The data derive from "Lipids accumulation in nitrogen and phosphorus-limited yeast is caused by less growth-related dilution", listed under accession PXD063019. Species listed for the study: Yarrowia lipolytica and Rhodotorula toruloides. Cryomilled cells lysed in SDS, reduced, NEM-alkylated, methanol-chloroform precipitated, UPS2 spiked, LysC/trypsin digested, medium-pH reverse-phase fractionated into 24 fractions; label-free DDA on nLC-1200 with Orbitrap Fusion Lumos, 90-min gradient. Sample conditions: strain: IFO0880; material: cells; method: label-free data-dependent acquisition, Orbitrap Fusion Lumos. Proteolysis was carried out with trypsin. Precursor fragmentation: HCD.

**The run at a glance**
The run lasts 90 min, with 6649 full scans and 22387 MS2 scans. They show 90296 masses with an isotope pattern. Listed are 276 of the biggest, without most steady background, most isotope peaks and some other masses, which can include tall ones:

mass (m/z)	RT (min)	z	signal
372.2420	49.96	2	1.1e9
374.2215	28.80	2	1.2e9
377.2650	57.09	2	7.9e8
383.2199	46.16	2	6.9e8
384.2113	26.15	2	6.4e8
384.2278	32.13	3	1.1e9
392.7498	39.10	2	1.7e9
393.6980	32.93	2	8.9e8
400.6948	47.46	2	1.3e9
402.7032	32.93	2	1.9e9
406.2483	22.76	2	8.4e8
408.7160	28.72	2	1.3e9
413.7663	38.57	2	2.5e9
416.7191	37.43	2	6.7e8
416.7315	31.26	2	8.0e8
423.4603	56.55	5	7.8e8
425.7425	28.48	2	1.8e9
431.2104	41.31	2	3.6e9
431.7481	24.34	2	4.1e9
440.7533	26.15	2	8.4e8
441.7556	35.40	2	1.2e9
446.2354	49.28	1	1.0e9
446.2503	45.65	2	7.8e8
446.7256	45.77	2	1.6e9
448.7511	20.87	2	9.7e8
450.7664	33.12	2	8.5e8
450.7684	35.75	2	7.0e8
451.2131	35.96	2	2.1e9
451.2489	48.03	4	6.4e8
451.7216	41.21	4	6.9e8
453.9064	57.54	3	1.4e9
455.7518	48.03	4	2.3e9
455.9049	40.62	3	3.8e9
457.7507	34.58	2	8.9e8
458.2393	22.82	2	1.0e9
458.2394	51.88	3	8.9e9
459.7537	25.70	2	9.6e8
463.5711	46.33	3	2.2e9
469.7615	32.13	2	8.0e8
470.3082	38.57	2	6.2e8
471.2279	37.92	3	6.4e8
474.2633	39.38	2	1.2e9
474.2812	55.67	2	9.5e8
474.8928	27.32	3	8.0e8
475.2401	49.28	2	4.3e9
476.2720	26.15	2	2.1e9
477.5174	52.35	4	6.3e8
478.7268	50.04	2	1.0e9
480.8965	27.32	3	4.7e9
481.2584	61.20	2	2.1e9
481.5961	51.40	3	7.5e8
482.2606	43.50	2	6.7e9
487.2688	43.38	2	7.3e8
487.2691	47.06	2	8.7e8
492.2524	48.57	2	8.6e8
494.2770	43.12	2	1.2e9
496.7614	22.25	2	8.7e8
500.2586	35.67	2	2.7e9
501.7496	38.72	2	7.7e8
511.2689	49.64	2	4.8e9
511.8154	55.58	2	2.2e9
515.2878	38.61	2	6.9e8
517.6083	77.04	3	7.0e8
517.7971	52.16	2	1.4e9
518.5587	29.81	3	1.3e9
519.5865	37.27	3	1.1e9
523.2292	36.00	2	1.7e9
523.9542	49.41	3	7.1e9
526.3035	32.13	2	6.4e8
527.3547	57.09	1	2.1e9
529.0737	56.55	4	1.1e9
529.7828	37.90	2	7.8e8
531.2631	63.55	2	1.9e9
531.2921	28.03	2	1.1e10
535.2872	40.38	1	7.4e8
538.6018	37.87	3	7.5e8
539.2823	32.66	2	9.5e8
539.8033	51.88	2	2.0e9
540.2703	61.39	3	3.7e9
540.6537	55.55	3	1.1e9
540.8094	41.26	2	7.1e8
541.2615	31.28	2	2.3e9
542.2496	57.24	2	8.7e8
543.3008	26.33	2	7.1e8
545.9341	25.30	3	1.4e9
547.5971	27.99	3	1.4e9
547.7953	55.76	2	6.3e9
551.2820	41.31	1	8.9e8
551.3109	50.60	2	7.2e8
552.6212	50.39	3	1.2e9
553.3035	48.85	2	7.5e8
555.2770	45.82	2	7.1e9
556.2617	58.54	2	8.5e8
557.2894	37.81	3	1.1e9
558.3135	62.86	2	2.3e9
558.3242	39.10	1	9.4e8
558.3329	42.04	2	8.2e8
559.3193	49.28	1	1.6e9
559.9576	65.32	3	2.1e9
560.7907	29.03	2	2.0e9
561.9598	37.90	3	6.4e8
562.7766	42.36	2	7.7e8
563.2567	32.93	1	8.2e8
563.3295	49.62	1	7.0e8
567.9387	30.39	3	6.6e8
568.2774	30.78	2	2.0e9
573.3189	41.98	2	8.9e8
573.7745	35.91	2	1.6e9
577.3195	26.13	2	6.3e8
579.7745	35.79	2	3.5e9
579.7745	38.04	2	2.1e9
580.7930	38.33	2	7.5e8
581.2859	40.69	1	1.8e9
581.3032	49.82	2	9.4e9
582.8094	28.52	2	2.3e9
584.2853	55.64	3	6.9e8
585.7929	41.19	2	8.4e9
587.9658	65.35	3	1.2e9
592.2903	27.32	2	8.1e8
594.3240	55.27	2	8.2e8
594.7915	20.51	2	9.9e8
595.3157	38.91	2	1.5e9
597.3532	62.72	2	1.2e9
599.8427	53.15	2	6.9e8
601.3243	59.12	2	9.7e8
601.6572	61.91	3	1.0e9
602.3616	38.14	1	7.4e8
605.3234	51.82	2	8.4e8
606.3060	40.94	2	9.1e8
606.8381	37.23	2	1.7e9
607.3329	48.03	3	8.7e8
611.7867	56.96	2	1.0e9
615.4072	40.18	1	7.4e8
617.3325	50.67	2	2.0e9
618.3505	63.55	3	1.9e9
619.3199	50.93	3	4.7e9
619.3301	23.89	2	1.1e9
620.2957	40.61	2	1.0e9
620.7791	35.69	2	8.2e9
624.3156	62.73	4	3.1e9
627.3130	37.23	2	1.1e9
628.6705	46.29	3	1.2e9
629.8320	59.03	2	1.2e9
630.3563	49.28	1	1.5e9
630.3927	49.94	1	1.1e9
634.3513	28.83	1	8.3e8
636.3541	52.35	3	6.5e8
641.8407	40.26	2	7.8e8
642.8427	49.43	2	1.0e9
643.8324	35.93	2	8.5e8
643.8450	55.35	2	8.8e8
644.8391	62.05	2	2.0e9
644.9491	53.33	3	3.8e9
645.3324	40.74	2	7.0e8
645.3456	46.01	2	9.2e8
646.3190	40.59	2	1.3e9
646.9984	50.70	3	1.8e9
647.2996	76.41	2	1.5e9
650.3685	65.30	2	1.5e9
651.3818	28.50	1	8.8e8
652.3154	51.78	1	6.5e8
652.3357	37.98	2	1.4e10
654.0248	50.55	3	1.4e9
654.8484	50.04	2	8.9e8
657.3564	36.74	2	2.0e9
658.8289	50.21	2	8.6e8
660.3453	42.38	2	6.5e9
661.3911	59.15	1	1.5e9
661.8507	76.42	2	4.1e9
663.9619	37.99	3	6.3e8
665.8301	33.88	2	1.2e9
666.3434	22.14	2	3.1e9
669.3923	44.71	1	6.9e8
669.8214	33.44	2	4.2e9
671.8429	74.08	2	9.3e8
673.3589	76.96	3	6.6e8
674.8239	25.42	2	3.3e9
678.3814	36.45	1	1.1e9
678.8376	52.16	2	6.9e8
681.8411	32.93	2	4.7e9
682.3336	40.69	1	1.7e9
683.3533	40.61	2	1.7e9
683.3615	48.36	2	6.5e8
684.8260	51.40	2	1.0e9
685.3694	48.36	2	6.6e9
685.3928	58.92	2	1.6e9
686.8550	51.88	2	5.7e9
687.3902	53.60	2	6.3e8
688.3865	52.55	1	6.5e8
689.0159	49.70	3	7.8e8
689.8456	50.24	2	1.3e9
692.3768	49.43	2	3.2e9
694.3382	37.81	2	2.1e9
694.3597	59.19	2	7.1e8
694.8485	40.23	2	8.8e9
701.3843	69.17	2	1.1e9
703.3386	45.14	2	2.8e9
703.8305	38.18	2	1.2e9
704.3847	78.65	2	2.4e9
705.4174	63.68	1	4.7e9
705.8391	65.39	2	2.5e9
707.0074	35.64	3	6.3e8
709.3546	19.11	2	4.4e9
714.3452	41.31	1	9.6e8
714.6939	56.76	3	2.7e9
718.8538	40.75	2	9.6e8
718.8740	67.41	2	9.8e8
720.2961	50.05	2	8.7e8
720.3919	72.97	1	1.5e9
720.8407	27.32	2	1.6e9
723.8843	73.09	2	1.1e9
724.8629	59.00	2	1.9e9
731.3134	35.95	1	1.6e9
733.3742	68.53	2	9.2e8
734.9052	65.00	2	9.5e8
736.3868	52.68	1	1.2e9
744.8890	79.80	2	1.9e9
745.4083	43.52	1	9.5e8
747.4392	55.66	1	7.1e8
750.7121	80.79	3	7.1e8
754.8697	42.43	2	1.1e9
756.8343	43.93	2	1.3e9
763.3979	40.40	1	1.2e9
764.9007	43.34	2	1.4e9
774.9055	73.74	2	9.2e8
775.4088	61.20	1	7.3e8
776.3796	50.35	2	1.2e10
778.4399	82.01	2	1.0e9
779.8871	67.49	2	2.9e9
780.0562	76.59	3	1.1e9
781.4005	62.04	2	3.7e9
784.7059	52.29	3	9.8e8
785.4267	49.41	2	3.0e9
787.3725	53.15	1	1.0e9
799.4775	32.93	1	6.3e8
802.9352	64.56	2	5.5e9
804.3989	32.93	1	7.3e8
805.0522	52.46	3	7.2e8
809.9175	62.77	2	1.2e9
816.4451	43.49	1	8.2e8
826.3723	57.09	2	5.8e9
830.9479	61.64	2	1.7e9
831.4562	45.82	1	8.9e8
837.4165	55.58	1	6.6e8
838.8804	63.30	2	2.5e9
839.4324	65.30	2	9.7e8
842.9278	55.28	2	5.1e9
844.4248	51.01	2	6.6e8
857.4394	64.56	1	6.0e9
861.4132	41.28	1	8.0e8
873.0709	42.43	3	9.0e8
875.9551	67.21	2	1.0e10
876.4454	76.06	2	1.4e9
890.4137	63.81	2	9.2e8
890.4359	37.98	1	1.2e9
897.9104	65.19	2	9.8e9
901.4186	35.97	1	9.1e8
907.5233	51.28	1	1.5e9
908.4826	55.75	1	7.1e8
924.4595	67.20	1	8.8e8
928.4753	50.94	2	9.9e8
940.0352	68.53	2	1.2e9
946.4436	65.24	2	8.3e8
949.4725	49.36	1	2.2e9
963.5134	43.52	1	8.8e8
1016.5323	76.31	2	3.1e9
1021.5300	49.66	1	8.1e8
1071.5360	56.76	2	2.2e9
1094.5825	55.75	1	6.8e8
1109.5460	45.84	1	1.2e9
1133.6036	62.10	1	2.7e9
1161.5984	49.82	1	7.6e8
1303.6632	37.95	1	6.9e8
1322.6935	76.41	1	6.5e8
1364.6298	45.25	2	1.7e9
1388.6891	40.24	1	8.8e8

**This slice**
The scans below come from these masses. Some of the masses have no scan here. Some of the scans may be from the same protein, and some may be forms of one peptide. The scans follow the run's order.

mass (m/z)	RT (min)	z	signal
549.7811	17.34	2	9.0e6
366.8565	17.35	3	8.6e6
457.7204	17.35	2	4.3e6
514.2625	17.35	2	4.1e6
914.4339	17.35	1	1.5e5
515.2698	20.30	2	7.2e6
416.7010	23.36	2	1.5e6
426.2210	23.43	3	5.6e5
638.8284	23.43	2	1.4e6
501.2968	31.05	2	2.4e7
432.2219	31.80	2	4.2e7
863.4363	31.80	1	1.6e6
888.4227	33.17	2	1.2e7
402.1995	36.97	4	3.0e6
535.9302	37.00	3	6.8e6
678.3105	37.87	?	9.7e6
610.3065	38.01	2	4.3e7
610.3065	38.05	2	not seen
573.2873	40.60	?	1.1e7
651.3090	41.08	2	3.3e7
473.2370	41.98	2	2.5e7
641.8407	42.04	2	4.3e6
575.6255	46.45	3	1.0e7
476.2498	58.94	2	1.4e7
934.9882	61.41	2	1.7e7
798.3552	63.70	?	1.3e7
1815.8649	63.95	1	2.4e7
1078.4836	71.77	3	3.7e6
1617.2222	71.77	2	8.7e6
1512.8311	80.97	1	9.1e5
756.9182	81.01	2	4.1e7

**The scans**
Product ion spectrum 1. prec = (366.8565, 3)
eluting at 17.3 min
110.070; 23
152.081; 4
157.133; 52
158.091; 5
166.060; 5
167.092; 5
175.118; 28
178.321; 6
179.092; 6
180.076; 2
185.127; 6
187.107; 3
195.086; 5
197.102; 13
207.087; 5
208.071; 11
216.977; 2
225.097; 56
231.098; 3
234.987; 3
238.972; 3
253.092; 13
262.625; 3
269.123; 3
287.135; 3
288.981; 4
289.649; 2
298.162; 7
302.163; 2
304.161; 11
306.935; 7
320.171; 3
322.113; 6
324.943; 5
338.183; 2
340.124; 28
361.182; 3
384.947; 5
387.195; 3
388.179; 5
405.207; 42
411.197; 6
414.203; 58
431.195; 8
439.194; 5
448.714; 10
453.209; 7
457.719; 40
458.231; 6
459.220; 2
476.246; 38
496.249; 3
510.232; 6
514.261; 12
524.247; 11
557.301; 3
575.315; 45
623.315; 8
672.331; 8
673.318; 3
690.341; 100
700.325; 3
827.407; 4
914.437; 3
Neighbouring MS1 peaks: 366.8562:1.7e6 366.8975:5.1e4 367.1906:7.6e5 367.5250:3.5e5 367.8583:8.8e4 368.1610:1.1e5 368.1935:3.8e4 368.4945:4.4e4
Possible identities:
* ALSHDVATER [firm, 99%]
Fragment ions: 110.070 is H immonium; 157.133 is a(2); 158.091 is y(1)-NH3; 175.118 is y(1); 185.127 is b(2); 197.102 is internal-SH-CO; 207.087 is internal-SH-H2O; 225.097 is internal-SH; 231.098 is internal-TE; 253.092 is internal-HD; 262.625 is b(5)^2+; 287.135 is y(2)-NH3; 304.161 is y(2); 320.171 is internal-LSH-H2O; 322.113 is internal-SHD-H2O; 338.183 is internal-LSH; 340.124 is internal-SHD; 361.182 is parent-NH3^3+; 387.195 is y(3)-H2O; 388.179 is y(3)-NH3; 405.207 is y(3); 414.203 is y(7)^2+; 439.194 is internal-SHDV; 448.714 is y(8)-H2O^2+; 453.209 is internal-LSHD; 457.719 is y(8)^2+; 458.231 is y(4)-H2O; 459.220 is y(4)-NH3; 476.246 is y(4); 496.249 is a(5); 514.261 is y(9)^2+; 524.247 is b(5); 557.301 is y(5)-H2O; 575.315 is y(5); 623.315 is b(6); 672.331 is y(6)-H2O; 673.318 is y(6)-NH3; 690.341 is y(6); 827.407 is y(7); 914.437 is y(8)

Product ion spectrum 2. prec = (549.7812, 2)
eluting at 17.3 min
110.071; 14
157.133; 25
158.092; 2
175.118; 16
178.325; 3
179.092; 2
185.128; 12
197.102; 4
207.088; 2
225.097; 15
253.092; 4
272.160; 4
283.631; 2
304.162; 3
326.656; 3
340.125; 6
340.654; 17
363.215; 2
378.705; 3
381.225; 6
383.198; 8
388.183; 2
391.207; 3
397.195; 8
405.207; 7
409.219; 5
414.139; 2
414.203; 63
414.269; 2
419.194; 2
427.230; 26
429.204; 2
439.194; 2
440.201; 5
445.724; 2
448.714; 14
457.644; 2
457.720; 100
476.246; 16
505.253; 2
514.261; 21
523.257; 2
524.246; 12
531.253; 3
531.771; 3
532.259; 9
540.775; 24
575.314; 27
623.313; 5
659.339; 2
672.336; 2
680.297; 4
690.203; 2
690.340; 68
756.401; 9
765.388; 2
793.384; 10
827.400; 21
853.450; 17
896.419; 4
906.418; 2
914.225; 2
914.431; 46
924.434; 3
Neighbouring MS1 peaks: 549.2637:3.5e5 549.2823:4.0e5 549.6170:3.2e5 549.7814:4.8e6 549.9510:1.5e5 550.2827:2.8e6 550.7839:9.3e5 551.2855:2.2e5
The same neutral mass as scan 1, in a different charge state and at about the same time. The peaks in common include scan 1's y(4), y(5), y(6), y(7), y(7)^2+, y(8), y(8)^2+ and y(9)^2+.
Possible identities:
* ALSHDVATER [firm, 99%]
Fragment ions: 110.071 is H immonium; 157.133 is a(2); 158.092 is y(1)-NH3; 175.118 is y(1); 185.128 is b(2); 197.102 is internal-SH-CO; 207.088 is internal-SH-H2O; 225.097 is internal-SH; 253.092 is internal-HD; 272.160 is b(3); 304.162 is y(2); 340.125 is internal-SHD; 381.225 is a(4); 388.183 is y(3)-NH3; 391.207 is b(4)-H2O; 405.207 is y(3); 409.219 is b(4); 414.203 is y(7)^2+; 439.194 is internal-SHDV; 448.714 is y(8)-H2O^2+; 457.720 is y(8)^2+; 476.246 is y(4); 505.253 is y(9)-H2O^2+; 514.261 is y(9)^2+; 524.246 is b(5); 540.775 is parent-H2O^2+; 575.314 is y(5); 623.313 is b(6); 672.336 is y(6)-H2O; 690.340 is y(6); 827.400 is y(7); 896.419 is y(8)-H2O; 914.431 is y(8); 924.434 is b(9)

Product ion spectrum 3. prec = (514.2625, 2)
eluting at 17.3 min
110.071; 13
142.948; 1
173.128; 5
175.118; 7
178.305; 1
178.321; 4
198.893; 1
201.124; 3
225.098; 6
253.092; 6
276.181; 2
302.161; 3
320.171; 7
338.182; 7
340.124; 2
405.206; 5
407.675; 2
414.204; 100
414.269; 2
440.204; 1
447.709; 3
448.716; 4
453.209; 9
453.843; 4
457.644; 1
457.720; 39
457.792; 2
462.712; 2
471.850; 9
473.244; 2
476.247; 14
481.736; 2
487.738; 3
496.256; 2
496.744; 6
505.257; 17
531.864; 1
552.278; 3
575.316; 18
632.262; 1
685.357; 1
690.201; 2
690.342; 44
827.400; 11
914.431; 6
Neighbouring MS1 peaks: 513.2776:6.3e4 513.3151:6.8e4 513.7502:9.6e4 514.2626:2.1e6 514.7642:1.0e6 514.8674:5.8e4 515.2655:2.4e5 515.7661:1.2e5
Against scan 1, the neutral mass is about 71.04 Da lighter. The two peak together, so the shorter may have broken off the longer in the ion source. Recurring here: that scan's y(3), y(4), y(5), y(6), y(7), y(7)^2+, y(8) and y(8)^2+. Moved by the same mass: scan 1's b(5) to 453.209 (b(4) here), b(6) to 552.278 (b(5) here).
Possible identities:
* LSHDVATER [firm, 99%]
Fragment ions: 110.071 is H immonium; 173.128 is a(2); 175.118 is y(1); 201.124 is b(2); 225.098 is internal-SH; 253.092 is internal-HD; 320.171 is b(3)-H2O; 338.182 is b(3); 340.124 is internal-SHD; 405.206 is y(3); 414.204 is y(7)^2+; 448.716 is y(8)-H2O^2+; 453.209 is b(4); 457.720 is y(8)^2+; 476.247 is y(4); 505.257 is parent-H2O^2+; 552.278 is b(5); 575.316 is y(5); 690.342 is y(6); 827.400 is y(7); 914.431 is y(8)

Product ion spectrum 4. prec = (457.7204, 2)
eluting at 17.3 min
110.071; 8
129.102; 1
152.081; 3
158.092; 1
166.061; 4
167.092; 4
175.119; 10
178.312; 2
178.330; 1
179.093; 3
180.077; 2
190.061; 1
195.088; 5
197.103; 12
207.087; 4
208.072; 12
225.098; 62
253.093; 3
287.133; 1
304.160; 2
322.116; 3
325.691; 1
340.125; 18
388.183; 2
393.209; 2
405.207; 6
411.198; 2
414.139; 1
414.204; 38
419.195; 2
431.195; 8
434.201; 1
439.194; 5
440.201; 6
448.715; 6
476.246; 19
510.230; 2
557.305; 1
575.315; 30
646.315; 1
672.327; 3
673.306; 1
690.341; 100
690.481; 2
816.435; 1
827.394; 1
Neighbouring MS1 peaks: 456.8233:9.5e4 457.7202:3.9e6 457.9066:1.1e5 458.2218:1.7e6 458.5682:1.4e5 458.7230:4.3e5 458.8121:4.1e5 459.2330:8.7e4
Relative to scan 3, this peptide measures about 113.08 Da lighter. The two peak together, so the shorter may have broken off the longer in the ion source. Recurring here: that scan's y(1), y(3), y(4), y(5), y(6), y(7) and y(7)^2+. Moved by the same mass: that scan's b(3) to 225.098 (b(2) here), b(4) to 340.125 (b(3) here), b(5) to 439.194 (b(4) here).
Possible identities:
* SHDVATER [firm, 99%]
Fragment ions: 110.071 is H immonium; 158.092 is y(1)-NH3; 175.119 is y(1); 197.103 is a(2); 207.087 is b(2)-H2O; 225.098 is b(2); 253.093 is internal-HD; 287.133 is y(2)-NH3; 304.160 is y(2); 322.116 is b(3)-H2O; 340.125 is b(3); 388.183 is y(3)-NH3; 405.207 is y(3); 411.198 is a(4); 414.204 is y(7)^2+; 439.194 is b(4); 448.715 is parent-H2O^2+; 476.246 is y(4); 510.230 is b(5); 557.305 is y(5)-H2O; 575.315 is y(5); 672.327 is y(6)-H2O; 690.341 is y(6); 827.394 is y(7)

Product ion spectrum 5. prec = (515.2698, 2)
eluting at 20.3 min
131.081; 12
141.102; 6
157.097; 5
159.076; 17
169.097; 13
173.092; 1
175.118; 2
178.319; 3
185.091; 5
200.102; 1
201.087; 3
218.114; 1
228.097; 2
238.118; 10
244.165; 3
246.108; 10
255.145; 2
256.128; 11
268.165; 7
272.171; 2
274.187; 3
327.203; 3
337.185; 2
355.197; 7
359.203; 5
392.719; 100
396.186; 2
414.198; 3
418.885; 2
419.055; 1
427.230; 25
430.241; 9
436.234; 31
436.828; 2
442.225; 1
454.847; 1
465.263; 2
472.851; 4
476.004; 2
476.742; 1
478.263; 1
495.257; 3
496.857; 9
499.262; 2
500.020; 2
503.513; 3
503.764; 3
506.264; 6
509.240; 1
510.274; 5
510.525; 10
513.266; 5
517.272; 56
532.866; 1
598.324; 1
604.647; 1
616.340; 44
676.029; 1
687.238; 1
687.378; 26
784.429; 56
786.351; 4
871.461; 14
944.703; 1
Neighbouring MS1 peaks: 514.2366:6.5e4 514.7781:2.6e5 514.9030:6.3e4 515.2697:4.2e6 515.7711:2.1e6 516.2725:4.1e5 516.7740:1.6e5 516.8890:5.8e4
Possible identities:
* SASPAVSASPR [firm, 99%]
Fragment ions: 131.081 is a(2); 141.102 is internal-PA-CO; 157.097 is internal-SP-CO; 159.076 is b(2); 169.097 is internal-PA; 175.118 is y(1); 185.091 is internal-SP; 218.114 is a(3); 228.097 is b(3)-H2O; 238.118 is internal-ASP-H2O; 246.108 is b(3); 255.145 is y(2)-NH3; 256.128 is internal-ASP; 268.165 is internal-PAV; 272.171 is y(2); 355.197 is internal-SPAV; 359.203 is y(3); 392.719 is y(8)^2+; 396.186 is b(5)-H2O; 414.198 is b(5); 427.230 is y(9)-H2O^2+; 430.241 is y(4); 436.234 is y(9)^2+; 495.257 is b(6)-H2O; 499.262 is y(5)-H2O; 506.264 is parent-H2O^2+; 513.266 is b(6); 517.272 is y(5); 598.324 is y(6)-H2O; 616.340 is y(6); 687.378 is y(7); 784.429 is y(8); 871.461 is y(9)

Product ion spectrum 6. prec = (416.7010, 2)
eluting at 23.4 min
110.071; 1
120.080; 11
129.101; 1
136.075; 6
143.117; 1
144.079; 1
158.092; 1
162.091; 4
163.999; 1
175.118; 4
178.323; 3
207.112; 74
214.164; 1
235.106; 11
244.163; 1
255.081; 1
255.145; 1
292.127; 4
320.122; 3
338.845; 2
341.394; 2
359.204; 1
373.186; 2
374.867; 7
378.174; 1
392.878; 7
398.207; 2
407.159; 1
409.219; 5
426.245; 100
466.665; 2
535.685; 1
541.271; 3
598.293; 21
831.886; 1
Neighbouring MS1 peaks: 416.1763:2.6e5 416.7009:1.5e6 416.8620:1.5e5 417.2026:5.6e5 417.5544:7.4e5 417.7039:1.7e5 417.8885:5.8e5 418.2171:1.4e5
Possible identities:
* SFGDPGPR [firm, 99%]
Fragment ions: 120.080 is F immonium; 158.092 is y(1)-NH3; 175.118 is y(1); 207.112 is a(2); 235.106 is b(2); 255.145 is y(2)-NH3; 292.127 is b(3); 320.122 is internal-FGD; 373.186 is y(7)^2+; 407.159 is b(4); 409.219 is y(4)-NH3; 426.245 is y(4); 541.271 is y(5); 598.293 is y(6)

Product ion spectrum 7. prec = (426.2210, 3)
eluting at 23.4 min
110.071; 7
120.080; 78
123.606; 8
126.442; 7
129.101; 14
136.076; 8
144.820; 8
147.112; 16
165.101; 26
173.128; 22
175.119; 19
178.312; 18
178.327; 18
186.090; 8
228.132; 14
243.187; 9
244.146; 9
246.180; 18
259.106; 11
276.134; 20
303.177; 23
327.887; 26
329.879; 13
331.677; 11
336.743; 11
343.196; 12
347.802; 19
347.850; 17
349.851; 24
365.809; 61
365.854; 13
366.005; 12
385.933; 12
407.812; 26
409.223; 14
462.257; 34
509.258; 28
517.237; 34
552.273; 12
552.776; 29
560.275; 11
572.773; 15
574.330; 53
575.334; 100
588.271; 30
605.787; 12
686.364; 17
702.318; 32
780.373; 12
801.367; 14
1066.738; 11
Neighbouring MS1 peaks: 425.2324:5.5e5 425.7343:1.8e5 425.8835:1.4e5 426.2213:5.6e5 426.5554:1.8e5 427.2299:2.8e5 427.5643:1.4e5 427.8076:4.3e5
Possible identities:
* SRDTGANLTDVK [good, 95%]
Fragment ions: 129.101 is y(1)-H2O; 147.112 is y(1); 246.180 is y(2); 343.196 is y(3)-H2O; 409.223 is y(8)^2+; 462.257 is y(4); 517.237 is b(5); 560.275 is a(6); 575.334 is y(5); 588.271 is b(6); 702.318 is b(7)

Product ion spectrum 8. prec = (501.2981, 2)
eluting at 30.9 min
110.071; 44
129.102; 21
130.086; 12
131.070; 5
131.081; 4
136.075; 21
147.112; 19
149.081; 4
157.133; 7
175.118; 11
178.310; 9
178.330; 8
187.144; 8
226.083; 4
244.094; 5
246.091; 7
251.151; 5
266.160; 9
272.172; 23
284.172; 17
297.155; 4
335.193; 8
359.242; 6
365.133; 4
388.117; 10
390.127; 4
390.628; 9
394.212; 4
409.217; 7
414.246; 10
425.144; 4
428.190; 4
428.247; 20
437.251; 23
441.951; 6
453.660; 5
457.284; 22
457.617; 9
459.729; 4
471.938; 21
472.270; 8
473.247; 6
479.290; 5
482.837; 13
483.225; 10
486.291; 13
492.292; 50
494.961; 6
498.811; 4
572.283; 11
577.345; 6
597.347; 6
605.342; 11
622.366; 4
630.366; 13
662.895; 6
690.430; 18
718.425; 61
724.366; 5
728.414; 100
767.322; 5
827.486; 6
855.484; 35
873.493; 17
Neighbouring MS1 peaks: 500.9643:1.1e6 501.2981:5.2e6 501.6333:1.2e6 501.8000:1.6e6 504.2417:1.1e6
Possible identities:
* KHPELIHK [tentative, 50%]
Fragment ions: 110.071 is H immonium; 129.102 is y(1)-H2O; 130.086 is y(1)-NH3; 147.112 is y(1); 266.160 is b(2); 284.172 is y(2); 428.247 is b(7)^2+; 437.251 is y(7)^2+; 492.292 is parent-H2O^2+; 577.345 is a(5); 605.342 is b(5); 690.430 is a(6); 718.425 is b(6); 827.486 is a(7); 855.484 is b(7); 873.493 is y(7)

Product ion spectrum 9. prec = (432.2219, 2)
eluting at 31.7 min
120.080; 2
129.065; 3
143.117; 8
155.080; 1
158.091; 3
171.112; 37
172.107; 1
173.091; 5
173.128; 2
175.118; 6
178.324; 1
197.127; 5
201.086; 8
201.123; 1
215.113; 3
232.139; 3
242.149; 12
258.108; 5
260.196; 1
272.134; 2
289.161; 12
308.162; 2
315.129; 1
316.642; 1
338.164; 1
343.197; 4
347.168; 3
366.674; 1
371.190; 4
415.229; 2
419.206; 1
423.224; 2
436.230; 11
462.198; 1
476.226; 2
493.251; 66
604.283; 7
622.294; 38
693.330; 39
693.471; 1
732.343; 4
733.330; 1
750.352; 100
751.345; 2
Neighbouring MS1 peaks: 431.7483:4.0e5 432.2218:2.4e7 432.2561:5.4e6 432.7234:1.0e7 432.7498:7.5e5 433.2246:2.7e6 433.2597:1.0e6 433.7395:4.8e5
Possible identities:
* LGAEGFGGR [firm, 99%]
Fragment ions: 120.080 is F immonium; 129.065 is internal-GA; 143.117 is a(2); 158.091 is y(1)-NH3; 171.112 is b(2); 173.091 is internal-AE-CO; 175.118 is y(1); 201.086 is internal-AE; 215.113 is y(2)-NH3; 232.139 is y(2); 242.149 is b(3); 258.108 is internal-GAE; 272.134 is y(3)-NH3; 289.161 is y(3); 315.129 is internal-GAEG; 338.164 is y(7)-H2O^2+; 343.197 is a(4); 347.168 is y(7)^2+; 366.674 is y(8)-H2O^2+; 371.190 is b(4); 419.206 is y(4)-NH3; 436.230 is y(4); 476.226 is y(5)-NH3; 493.251 is y(5); 604.283 is y(6)-H2O; 622.294 is y(6); 693.330 is y(7); 732.343 is y(8)-H2O; 733.330 is y(8)-NH3; 750.352 is y(8)

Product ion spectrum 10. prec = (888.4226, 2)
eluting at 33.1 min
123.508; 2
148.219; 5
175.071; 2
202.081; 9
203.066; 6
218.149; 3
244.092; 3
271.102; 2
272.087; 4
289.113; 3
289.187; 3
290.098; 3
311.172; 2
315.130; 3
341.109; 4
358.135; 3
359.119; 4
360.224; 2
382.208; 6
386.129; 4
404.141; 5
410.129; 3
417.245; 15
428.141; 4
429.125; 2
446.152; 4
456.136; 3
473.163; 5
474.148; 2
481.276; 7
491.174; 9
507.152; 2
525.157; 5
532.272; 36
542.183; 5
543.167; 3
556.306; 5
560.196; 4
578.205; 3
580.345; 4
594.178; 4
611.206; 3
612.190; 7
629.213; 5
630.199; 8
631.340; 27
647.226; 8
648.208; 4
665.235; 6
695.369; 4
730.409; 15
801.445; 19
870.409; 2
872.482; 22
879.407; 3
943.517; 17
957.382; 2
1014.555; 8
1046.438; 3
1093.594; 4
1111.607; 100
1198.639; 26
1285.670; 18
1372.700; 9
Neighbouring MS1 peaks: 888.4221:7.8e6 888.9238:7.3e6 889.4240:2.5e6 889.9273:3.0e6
Possible identities: unknown

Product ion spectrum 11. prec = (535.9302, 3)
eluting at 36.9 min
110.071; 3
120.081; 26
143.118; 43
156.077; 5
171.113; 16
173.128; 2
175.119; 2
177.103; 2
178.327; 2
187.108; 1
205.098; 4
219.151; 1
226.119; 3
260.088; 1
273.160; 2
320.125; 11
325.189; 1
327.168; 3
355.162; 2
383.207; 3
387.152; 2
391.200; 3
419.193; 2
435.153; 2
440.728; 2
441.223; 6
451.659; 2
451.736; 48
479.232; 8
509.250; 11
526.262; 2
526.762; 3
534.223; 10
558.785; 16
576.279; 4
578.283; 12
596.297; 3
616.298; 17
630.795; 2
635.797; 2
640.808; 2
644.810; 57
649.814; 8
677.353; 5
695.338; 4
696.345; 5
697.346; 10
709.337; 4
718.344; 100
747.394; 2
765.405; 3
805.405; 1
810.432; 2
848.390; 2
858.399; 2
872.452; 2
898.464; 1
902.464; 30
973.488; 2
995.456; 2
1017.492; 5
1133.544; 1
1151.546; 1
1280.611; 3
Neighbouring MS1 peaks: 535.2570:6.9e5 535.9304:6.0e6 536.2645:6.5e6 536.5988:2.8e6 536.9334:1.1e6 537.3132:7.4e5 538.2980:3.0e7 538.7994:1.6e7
Possible identities:
* AVFGDVDPQVHREH [firm, 99%]
Fragment ions: 110.071 is H immonium; 120.081 is F immonium; 143.118 is a(2); 156.077 is y(1); 171.113 is b(2); 177.103 is internal-FG-CO; 205.098 is internal-FG; 226.119 is internal-PQ; 320.125 is internal-FGD; 325.189 is internal-PQV; 387.152 is internal-GDVD; 419.193 is internal-VFGD; 441.223 is y(3); 451.736 is y(7)^2+; 479.232 is y(12)^3+; 509.250 is y(8)^2+; 558.785 is y(9)^2+; 578.283 is y(4); 616.298 is y(10)^2+; 644.810 is y(11)^2+; 677.353 is y(5); 709.337 is y(12)-H2O^2+; 718.344 is y(12)^2+; 747.394 is internal-PQVHRE; 805.405 is y(6); 902.464 is y(7); 1017.492 is y(8)

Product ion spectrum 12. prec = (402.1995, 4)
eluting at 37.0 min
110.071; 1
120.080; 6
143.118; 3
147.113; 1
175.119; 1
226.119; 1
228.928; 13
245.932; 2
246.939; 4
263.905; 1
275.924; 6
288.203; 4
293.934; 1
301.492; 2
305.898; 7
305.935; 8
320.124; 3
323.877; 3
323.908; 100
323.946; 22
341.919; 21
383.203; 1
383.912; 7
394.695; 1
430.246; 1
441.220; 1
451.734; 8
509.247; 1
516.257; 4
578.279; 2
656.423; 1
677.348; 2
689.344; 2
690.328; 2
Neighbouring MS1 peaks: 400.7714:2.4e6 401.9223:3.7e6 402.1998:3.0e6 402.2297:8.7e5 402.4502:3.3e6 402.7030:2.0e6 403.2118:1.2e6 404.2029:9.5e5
Same neutral mass as scan 11, at another charge and at about the same time. Shared peaks include that scan's y(3), y(4), y(5), y(7)^2+ and y(8)^2+.
Possible identities:
* AVFGDVDPQVHREH [good, 90%]
Fragment ions: 110.071 is H immonium; 120.080 is F immonium; 143.118 is a(2); 301.492 is y(7)^3+; 394.695 is y(6)-NH3^2+; 441.220 is y(3); 451.734 is y(7)^2+; 509.247 is y(8)^2+; 578.279 is y(4); 677.348 is y(5)

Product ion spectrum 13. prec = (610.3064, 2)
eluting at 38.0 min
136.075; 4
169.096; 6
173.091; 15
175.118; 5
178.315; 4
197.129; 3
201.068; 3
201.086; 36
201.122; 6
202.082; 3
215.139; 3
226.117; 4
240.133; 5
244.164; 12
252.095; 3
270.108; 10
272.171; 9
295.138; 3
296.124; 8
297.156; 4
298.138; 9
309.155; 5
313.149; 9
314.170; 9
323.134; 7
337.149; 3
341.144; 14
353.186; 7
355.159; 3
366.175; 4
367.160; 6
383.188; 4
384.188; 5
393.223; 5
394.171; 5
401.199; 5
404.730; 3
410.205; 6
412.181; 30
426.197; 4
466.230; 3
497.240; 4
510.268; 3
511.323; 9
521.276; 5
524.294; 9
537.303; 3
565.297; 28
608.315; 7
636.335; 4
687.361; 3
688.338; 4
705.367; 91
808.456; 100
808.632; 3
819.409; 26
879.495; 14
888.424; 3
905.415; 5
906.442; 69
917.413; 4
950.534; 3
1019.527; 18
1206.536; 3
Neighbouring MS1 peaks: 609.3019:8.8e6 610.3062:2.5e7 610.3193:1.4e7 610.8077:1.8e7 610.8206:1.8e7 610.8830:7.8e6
Possible identities:
* AEISNPSQFAR [firm, 99%]
Fragment ions: 173.091 is a(2); 175.118 is y(1); 201.086 is b(2); 201.122 is internal-IS; 202.082 is internal-SN; 295.138 is internal-PSQ-H2O; 313.149 is internal-PSQ; 314.170 is b(3); 353.186 is y(6)^2+; 383.188 is b(4)-H2O; 393.223 is y(3); 401.199 is b(4); 410.205 is y(7)^2+; 497.240 is b(5)-H2O; 510.268 is y(9)^2+; 521.276 is y(4); 608.315 is y(5); 687.361 is y(6)-H2O; 688.338 is y(6)-NH3; 705.367 is y(6); 819.409 is y(7); 888.424 is y(8)-H2O; 906.442 is y(8); 1019.527 is y(9)
Apparently also in the isolation window: DGPAAPAEPAVPK (2+, m/z 610.32): 244.164 is y(2); 270.108 is b(3); 341.144 is b(4); 412.181 is b(5); 511.323 is y(5); 808.456 is y(8); 879.495 is y(9)

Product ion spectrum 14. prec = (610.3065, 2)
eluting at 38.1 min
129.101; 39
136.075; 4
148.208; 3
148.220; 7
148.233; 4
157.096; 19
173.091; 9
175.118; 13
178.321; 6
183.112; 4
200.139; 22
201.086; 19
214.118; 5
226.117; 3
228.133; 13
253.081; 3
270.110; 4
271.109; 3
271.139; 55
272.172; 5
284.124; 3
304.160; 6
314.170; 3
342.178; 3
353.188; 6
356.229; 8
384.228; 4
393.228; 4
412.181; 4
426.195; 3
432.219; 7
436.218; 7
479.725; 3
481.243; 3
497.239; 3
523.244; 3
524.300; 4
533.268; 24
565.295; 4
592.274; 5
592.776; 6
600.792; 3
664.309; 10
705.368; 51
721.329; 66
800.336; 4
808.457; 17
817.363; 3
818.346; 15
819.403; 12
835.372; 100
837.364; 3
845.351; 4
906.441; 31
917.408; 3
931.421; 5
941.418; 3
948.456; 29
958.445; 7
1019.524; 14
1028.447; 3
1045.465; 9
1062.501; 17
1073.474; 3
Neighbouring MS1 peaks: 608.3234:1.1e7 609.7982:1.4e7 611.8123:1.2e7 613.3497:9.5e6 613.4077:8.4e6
Same precursor as scan 13 and at about the same time. The peaks in common include scan 13's b(3), y(1), y(3), y(6), y(6)^2+, y(7), y(8) and y(9).
Possible identities:
* AEISNPSQFAR [firm, 99%]
Fragment ions: 173.091 is a(2); 175.118 is y(1); 201.086 is b(2); 314.170 is b(3); 353.188 is y(6)^2+; 393.228 is y(3); 497.239 is b(5)-H2O; 705.368 is y(6); 819.403 is y(7); 906.441 is y(8); 1019.524 is y(9)

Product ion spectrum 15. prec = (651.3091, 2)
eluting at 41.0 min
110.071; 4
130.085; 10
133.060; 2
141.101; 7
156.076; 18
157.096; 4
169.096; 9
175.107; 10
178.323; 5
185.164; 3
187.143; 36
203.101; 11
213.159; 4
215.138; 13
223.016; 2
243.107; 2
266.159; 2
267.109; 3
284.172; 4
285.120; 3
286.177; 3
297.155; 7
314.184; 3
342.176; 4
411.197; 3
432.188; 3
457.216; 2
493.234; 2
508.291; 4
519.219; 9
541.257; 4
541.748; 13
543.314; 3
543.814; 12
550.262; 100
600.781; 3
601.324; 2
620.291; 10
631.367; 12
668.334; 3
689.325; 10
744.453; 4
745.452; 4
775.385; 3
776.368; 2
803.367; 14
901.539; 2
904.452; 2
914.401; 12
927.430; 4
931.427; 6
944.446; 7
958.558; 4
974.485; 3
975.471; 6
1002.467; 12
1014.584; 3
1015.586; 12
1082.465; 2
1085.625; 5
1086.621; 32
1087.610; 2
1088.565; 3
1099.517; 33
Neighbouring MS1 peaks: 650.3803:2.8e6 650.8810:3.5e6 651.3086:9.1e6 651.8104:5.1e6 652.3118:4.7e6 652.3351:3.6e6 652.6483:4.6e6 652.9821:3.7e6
Possible identities:
* TTPAQNGLSFEH [firm, 99%]
Fragment ions: 110.071 is H immonium; 141.101 is internal-PA-CO; 156.076 is y(1); 169.096 is internal-PA; 175.107 is a(2); 203.101 is b(2); 243.107 is internal-QN; 267.109 is y(2)-H2O; 285.120 is y(2); 297.155 is internal-PAQ; 411.197 is internal-PAQN; 432.188 is y(3); 457.216 is y(8)-H2O^2+; 519.219 is y(4); 541.257 is y(10)-H2O^2+; 541.748 is y(10)-NH3^2+; 550.262 is y(10)^2+; 600.781 is y(11)^2+; 689.325 is y(6); 803.367 is y(7); 914.401 is y(8)-NH3; 931.427 is y(8); 1002.467 is y(9); 1099.517 is y(10)

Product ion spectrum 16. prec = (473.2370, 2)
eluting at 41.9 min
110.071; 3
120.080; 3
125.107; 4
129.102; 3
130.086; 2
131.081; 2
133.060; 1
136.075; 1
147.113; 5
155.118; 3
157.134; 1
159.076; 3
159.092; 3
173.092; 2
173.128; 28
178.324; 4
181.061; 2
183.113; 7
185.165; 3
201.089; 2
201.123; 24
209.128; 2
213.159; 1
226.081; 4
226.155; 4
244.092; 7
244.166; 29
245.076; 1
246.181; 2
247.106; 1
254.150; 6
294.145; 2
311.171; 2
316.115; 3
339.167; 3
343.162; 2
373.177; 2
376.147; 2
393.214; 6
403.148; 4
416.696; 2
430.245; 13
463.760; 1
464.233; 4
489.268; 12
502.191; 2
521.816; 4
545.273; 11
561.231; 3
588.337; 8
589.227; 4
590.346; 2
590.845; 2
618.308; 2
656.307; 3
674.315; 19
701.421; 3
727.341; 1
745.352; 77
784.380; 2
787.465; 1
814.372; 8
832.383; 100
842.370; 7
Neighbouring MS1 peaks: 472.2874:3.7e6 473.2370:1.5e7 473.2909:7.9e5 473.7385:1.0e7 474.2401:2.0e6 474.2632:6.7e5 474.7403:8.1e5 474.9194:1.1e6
Possible identities:
* LSAEDWPK [firm, 99%]
Fragment ions: 129.102 is y(1)-H2O; 130.086 is y(1)-NH3; 131.081 is internal-SA-CO; 147.113 is y(1); 159.076 is internal-SA; 159.092 is W immonium; 173.092 is internal-AE-CO; 173.128 is a(2); 183.113 is b(2)-H2O; 201.089 is internal-AE; 201.123 is b(2); 226.155 is y(2)-H2O; 244.166 is y(2); 245.076 is internal-ED; 254.150 is b(3)-H2O; 316.115 is internal-AED; 373.177 is y(6)^2+; 403.148 is internal-SAED; 416.696 is y(7)^2+; 430.245 is y(3); 464.233 is parent-H2O^2+; 502.191 is internal-AEDW; 545.273 is y(4); 656.307 is y(5)-H2O; 674.315 is y(5); 727.341 is y(6)-H2O; 745.352 is y(6); 814.372 is y(7)-H2O; 832.383 is y(7)

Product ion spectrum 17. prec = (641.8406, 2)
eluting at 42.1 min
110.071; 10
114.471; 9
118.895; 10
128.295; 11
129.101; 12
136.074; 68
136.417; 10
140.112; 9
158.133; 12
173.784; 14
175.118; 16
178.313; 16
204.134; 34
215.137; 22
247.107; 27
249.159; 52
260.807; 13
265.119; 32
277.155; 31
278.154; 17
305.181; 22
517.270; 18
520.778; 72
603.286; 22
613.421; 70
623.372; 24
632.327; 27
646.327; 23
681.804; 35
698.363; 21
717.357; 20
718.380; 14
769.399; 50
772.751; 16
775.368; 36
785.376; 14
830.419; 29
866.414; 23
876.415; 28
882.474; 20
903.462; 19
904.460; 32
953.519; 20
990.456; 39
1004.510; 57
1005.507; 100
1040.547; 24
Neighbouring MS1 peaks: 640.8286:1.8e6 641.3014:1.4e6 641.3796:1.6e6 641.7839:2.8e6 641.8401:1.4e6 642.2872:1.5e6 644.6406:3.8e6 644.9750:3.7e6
Possible identities: no reliable match

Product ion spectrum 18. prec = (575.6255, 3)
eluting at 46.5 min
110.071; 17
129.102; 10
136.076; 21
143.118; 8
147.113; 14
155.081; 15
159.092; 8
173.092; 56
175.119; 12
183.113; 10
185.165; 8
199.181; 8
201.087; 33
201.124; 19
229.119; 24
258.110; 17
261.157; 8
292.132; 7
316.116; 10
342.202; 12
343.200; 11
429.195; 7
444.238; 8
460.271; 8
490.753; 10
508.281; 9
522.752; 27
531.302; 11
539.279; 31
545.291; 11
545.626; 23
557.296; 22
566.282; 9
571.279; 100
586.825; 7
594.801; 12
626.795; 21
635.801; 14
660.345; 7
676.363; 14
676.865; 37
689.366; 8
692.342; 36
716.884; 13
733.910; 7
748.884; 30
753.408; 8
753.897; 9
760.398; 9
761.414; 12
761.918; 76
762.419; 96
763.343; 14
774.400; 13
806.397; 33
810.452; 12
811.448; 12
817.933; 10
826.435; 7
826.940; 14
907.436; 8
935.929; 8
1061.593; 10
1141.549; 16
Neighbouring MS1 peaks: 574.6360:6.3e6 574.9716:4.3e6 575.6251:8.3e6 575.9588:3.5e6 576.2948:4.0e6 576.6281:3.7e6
Possible identities:
* LDIIEPHM[Oxidation]QQESLR [firm, 99%]
Fragment ions: 110.071 is H immonium; 175.119 is y(1); 201.124 is a(2); 229.119 is b(2); 342.202 is b(3); 490.753 is y(8)-CH4SO^2+; 522.752 is y(8)^2+; 539.279 is y(9)-CH4SO^2+; 571.279 is y(9)^2+; 626.795 is y(10)-H2O^2+; 635.801 is y(10)^2+; 660.345 is y(11)-CH4SO^2+; 692.342 is y(11)^2+; 716.884 is y(12)-CH4SO^2+; 748.884 is y(12)^2+; 760.398 is y(6); 774.400 is y(13)-CH4SO^2+; 806.397 is y(13)^2+; 907.436 is y(7); 1141.549 is y(9)

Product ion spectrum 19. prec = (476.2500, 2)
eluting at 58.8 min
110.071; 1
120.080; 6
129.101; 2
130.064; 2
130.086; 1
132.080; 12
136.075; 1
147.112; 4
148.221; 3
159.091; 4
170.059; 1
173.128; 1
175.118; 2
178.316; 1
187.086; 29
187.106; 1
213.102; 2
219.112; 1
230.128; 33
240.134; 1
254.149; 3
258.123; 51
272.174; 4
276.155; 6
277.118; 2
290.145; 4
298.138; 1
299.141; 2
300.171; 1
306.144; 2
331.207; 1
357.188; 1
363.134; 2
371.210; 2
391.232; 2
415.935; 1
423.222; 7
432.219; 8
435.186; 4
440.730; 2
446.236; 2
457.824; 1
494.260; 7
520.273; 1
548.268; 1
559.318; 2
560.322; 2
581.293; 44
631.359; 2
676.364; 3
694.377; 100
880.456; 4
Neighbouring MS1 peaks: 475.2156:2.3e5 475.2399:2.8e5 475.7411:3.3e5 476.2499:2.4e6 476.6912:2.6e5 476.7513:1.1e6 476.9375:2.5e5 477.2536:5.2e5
Possible identities:
* AWISAFEK [firm, 99%]
Fragment ions: 120.080 is F immonium; 129.101 is y(1)-H2O; 130.086 is y(1)-NH3; 147.112 is y(1); 159.091 is W immonium; 219.112 is internal-AF; 230.128 is a(2); 258.123 is b(2); 272.174 is internal-WI-CO; 276.155 is y(2); 277.118 is internal-FE; 300.171 is internal-WI; 306.144 is internal-SAF; 371.210 is b(3); 423.222 is y(3); 432.219 is y(7)-NH3^2+; 435.186 is internal-SAFE; 440.730 is y(7)^2+; 494.260 is y(4); 581.293 is y(5); 676.364 is y(6)-H2O; 694.377 is y(6); 880.456 is y(7)

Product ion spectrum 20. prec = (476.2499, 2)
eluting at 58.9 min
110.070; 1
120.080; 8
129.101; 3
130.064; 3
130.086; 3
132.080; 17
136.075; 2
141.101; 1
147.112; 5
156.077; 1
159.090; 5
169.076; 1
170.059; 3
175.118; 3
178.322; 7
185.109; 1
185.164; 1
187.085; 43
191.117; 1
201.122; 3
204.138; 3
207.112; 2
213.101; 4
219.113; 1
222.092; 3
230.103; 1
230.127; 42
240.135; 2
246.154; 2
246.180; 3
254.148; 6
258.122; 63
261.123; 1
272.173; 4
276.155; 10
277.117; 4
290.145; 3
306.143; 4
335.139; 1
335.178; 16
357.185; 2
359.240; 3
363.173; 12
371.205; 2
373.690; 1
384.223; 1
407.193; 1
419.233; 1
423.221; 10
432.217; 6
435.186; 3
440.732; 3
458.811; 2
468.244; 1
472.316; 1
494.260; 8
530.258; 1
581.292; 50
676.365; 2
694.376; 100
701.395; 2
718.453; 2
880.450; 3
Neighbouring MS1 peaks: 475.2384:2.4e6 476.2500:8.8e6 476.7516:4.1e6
The same precursor as scan 19 and at about the same time. Recurring here: scan 19's y(1), y(2), y(3), y(4), y(5), y(6), y(7) and y(7)^2+.
Possible identities:
* AWISAFEK [firm, 99%]
Fragment ions: 120.080 is F immonium; 129.101 is y(1)-H2O; 130.086 is y(1)-NH3; 147.112 is y(1); 159.090 is W immonium; 191.117 is internal-AF-CO; 201.122 is internal-IS; 219.113 is internal-AF; 230.127 is a(2); 258.122 is b(2); 276.155 is y(2); 277.117 is internal-FE; 306.143 is internal-SAF; 371.205 is b(3); 423.221 is y(3); 432.217 is y(7)-NH3^2+; 435.186 is internal-SAFE; 440.732 is y(7)^2+; 494.260 is y(4); 581.292 is y(5); 676.365 is y(6)-H2O; 694.376 is y(6); 880.450 is y(7)

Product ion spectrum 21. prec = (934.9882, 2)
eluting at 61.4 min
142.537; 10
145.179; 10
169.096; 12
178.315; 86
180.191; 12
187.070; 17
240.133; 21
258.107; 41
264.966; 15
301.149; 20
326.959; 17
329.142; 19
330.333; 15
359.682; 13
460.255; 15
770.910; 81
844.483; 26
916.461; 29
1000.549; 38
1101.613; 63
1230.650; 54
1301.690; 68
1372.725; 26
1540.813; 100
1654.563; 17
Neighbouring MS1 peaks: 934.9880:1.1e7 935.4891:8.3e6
Possible identities:
* GEAAPAAAETGVEAGVTVLR [good, 90%]
Fragment ions: 169.096 is internal-AP; 187.070 is b(2); 240.133 is internal-AAP; 258.107 is b(3); 301.149 is a(4); 329.142 is b(4); 770.910 is y(16)^2+; 844.483 is y(8); 1101.613 is y(11); 1230.650 is y(12); 1301.690 is y(13); 1372.725 is y(14); 1540.813 is y(16)

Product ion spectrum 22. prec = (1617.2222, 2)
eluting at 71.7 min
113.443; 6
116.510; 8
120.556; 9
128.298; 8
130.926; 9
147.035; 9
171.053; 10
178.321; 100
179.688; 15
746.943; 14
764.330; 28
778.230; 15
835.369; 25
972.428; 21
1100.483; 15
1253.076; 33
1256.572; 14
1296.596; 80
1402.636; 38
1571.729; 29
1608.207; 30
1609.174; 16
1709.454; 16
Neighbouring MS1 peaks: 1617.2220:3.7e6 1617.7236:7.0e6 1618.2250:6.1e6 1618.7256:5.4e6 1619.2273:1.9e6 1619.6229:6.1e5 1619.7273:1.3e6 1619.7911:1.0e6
Possible identities:
* [Acetyl]-MQQPDSPFQTGSASASPFAGVQHASMGQADR [good, 90%]
Fragment ions: 764.330 is y(7); 835.369 is y(8); 972.428 is y(9); 1100.483 is y(10); 1253.076 is y(25)^2+; 1256.572 is y(12); 1296.596 is y(26)^2+; 1402.636 is y(28)^2+; 1571.729 is y(15); 1608.207 is parent-H2O^2+

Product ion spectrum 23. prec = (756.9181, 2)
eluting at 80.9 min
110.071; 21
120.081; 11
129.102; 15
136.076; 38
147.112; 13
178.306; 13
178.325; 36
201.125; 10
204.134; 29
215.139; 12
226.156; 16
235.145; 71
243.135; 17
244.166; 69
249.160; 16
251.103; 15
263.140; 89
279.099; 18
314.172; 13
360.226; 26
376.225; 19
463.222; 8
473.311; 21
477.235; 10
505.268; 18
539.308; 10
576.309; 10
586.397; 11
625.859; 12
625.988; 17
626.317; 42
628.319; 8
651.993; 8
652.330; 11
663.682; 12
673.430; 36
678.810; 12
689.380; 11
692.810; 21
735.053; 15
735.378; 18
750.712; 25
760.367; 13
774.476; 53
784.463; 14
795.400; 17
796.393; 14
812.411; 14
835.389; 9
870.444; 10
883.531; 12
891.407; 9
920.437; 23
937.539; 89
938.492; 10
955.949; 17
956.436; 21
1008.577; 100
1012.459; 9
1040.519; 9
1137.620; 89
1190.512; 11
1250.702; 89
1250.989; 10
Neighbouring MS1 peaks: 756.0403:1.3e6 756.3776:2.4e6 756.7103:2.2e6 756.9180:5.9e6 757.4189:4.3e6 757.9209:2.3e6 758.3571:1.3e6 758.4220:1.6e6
Possible identities:
* VYLEAYTSILGVGK [firm, 99%]
Fragment ions: 129.102 is y(1)-H2O; 136.076 is Y immonium; 147.112 is y(1); 201.125 is internal-SI; 204.134 is y(2); 215.139 is internal-LE-CO; 235.145 is a(2); 243.135 is internal-LE; 263.140 is b(2); 314.172 is internal-LEA; 360.226 is y(4); 376.225 is b(3); 473.311 is y(5); 477.235 is internal-YLEA; 505.268 is b(4); 576.309 is b(5); 586.397 is y(6); 625.859 is y(12)^2+; 673.430 is y(7); 774.476 is y(8); 937.539 is y(9); 1008.577 is y(10); 1137.620 is y(11); 1250.702 is y(12)

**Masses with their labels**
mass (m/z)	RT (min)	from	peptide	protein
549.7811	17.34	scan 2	ALSHDVATER	DNA polymerase epsilon subunit D (A0A2T0AF65)
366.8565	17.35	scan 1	ALSHDVATER	DNA polymerase epsilon subunit D (A0A2T0AF65)
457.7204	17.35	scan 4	SHDVATER	DNA polymerase epsilon subunit D (A0A2T0AF65)
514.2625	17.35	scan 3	LSHDVATER	DNA polymerase epsilon subunit D (A0A2T0AF65)
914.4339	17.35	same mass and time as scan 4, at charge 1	SHDVATER	DNA polymerase epsilon subunit D (A0A2T0AF65)
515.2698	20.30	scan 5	SASPAVSASPR	Proteophosphoglycan ppg4 (A0A2T0AD28)
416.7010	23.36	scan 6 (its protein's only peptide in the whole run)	SFGDPGPR	BY PROTMAP: gi|472585314|gb|EMS22868.1| phosphatidylinositol transporter [Rhodosporidium toruloides NP11] (A0A0K3CJG8) (rests on one peptide)
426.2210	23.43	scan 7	SRDTGANLTDVK	FHA domain-containing protein (A0A0K3CNH3)
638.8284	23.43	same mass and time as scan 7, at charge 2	SRDTGANLTDVK	FHA domain-containing protein (A0A0K3CNH3)
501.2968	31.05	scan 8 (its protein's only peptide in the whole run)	KHPELIHK (only a guess)	Uncharacterized protein (A0A1H6PLV1), if the peptide is right (rests on one peptide)
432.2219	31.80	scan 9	LGAEGFGGR	FHA domain-containing protein (A0A0K3CNH3)
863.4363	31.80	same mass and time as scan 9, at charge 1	LGAEGFGGR	FHA domain-containing protein (A0A0K3CNH3)
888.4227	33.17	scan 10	unlabelled	-
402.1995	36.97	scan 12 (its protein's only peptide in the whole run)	AVFGDVDPQVHREH	Acyl-CoA N-acyltransferase (A0A0K3CAZ7) (rests on one peptide)
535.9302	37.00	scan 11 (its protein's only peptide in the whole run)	AVFGDVDPQVHREH	Acyl-CoA N-acyltransferase (A0A0K3CAZ7) (rests on one peptide)
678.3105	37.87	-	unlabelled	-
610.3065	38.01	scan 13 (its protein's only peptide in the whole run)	AEISNPSQFAR	Checkpoint protein (A0A2T0AJN9) (rests on one peptide)
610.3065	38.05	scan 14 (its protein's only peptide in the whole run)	AEISNPSQFAR	Checkpoint protein (A0A2T0AJN9) (rests on one peptide)
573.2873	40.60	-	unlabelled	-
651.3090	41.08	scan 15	TTPAQNGLSFEH	FHA domain-containing protein (A0A0K3CNH3)
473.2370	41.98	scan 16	LSAEDWPK	Prokaryotic-type class I peptide chain release factors domain-containing protein (A0A0K3CBC7)
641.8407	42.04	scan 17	unlabelled	-
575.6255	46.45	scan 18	LDIIEPHM[Oxidation]QQESLR	Proteophosphoglycan ppg4 (A0A2T0AD28)
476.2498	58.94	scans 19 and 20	AWISAFEK	Prokaryotic-type class I peptide chain release factors domain-containing protein (A0A0K3CBC7)
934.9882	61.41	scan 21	GEAAPAAAETGVEAGVTVLR	DNA polymerase epsilon subunit D (A0A2T0AF65)
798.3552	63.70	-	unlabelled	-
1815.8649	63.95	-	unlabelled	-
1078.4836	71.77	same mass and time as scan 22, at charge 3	[Acetyl]-MQQPDSPFQTGSASASPFAGVQHASMGQADR	Proteophosphoglycan ppg4 (A0A2T0AD28)
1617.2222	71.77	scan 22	[Acetyl]-MQQPDSPFQTGSASASPFAGVQHASMGQADR	Proteophosphoglycan ppg4 (A0A2T0AD28)
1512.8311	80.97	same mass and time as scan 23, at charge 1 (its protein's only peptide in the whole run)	VYLEAYTSILGVGK	diphthine methyl ester synthase (A0A2T0A3K4) (rests on one peptide)
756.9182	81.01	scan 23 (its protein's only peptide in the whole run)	VYLEAYTSILGVGK	diphthine methyl ester synthase (A0A2T0A3K4) (rests on one peptide)

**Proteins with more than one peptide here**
- Scans 1, 2, 3, 4 and 21: 4 peptides of DNA polymerase epsilon subunit D (AAT19DRAFT_12067, A0A2T0AF65). These scans cover residues 98-107 and 192-211 of its 276 residues.
- Scans 5, 18 and 22: 3 peptides of Proteophosphoglycan ppg4 (AAT19DRAFT_12919, A0A2T0AD28). These scans cover residues 1-31, 175-188 and 350-360 of its 612 residues.
- Scans 7, 9 and 15: 3 peptides of FHA domain-containing protein (FGENESH: predicted gene_13.219, A0A0K3CNH3). These scans cover residues 242-253, 265-276 and 723-731 of its 778 residues.
- Scans 16, 19 and 20: 2 peptides of Prokaryotic-type class I peptide chain release factors domain-containing protein (FGENESH: predicted gene_3.249, A0A0K3CBC7). These scans cover residues 45-60 of its 195 residues.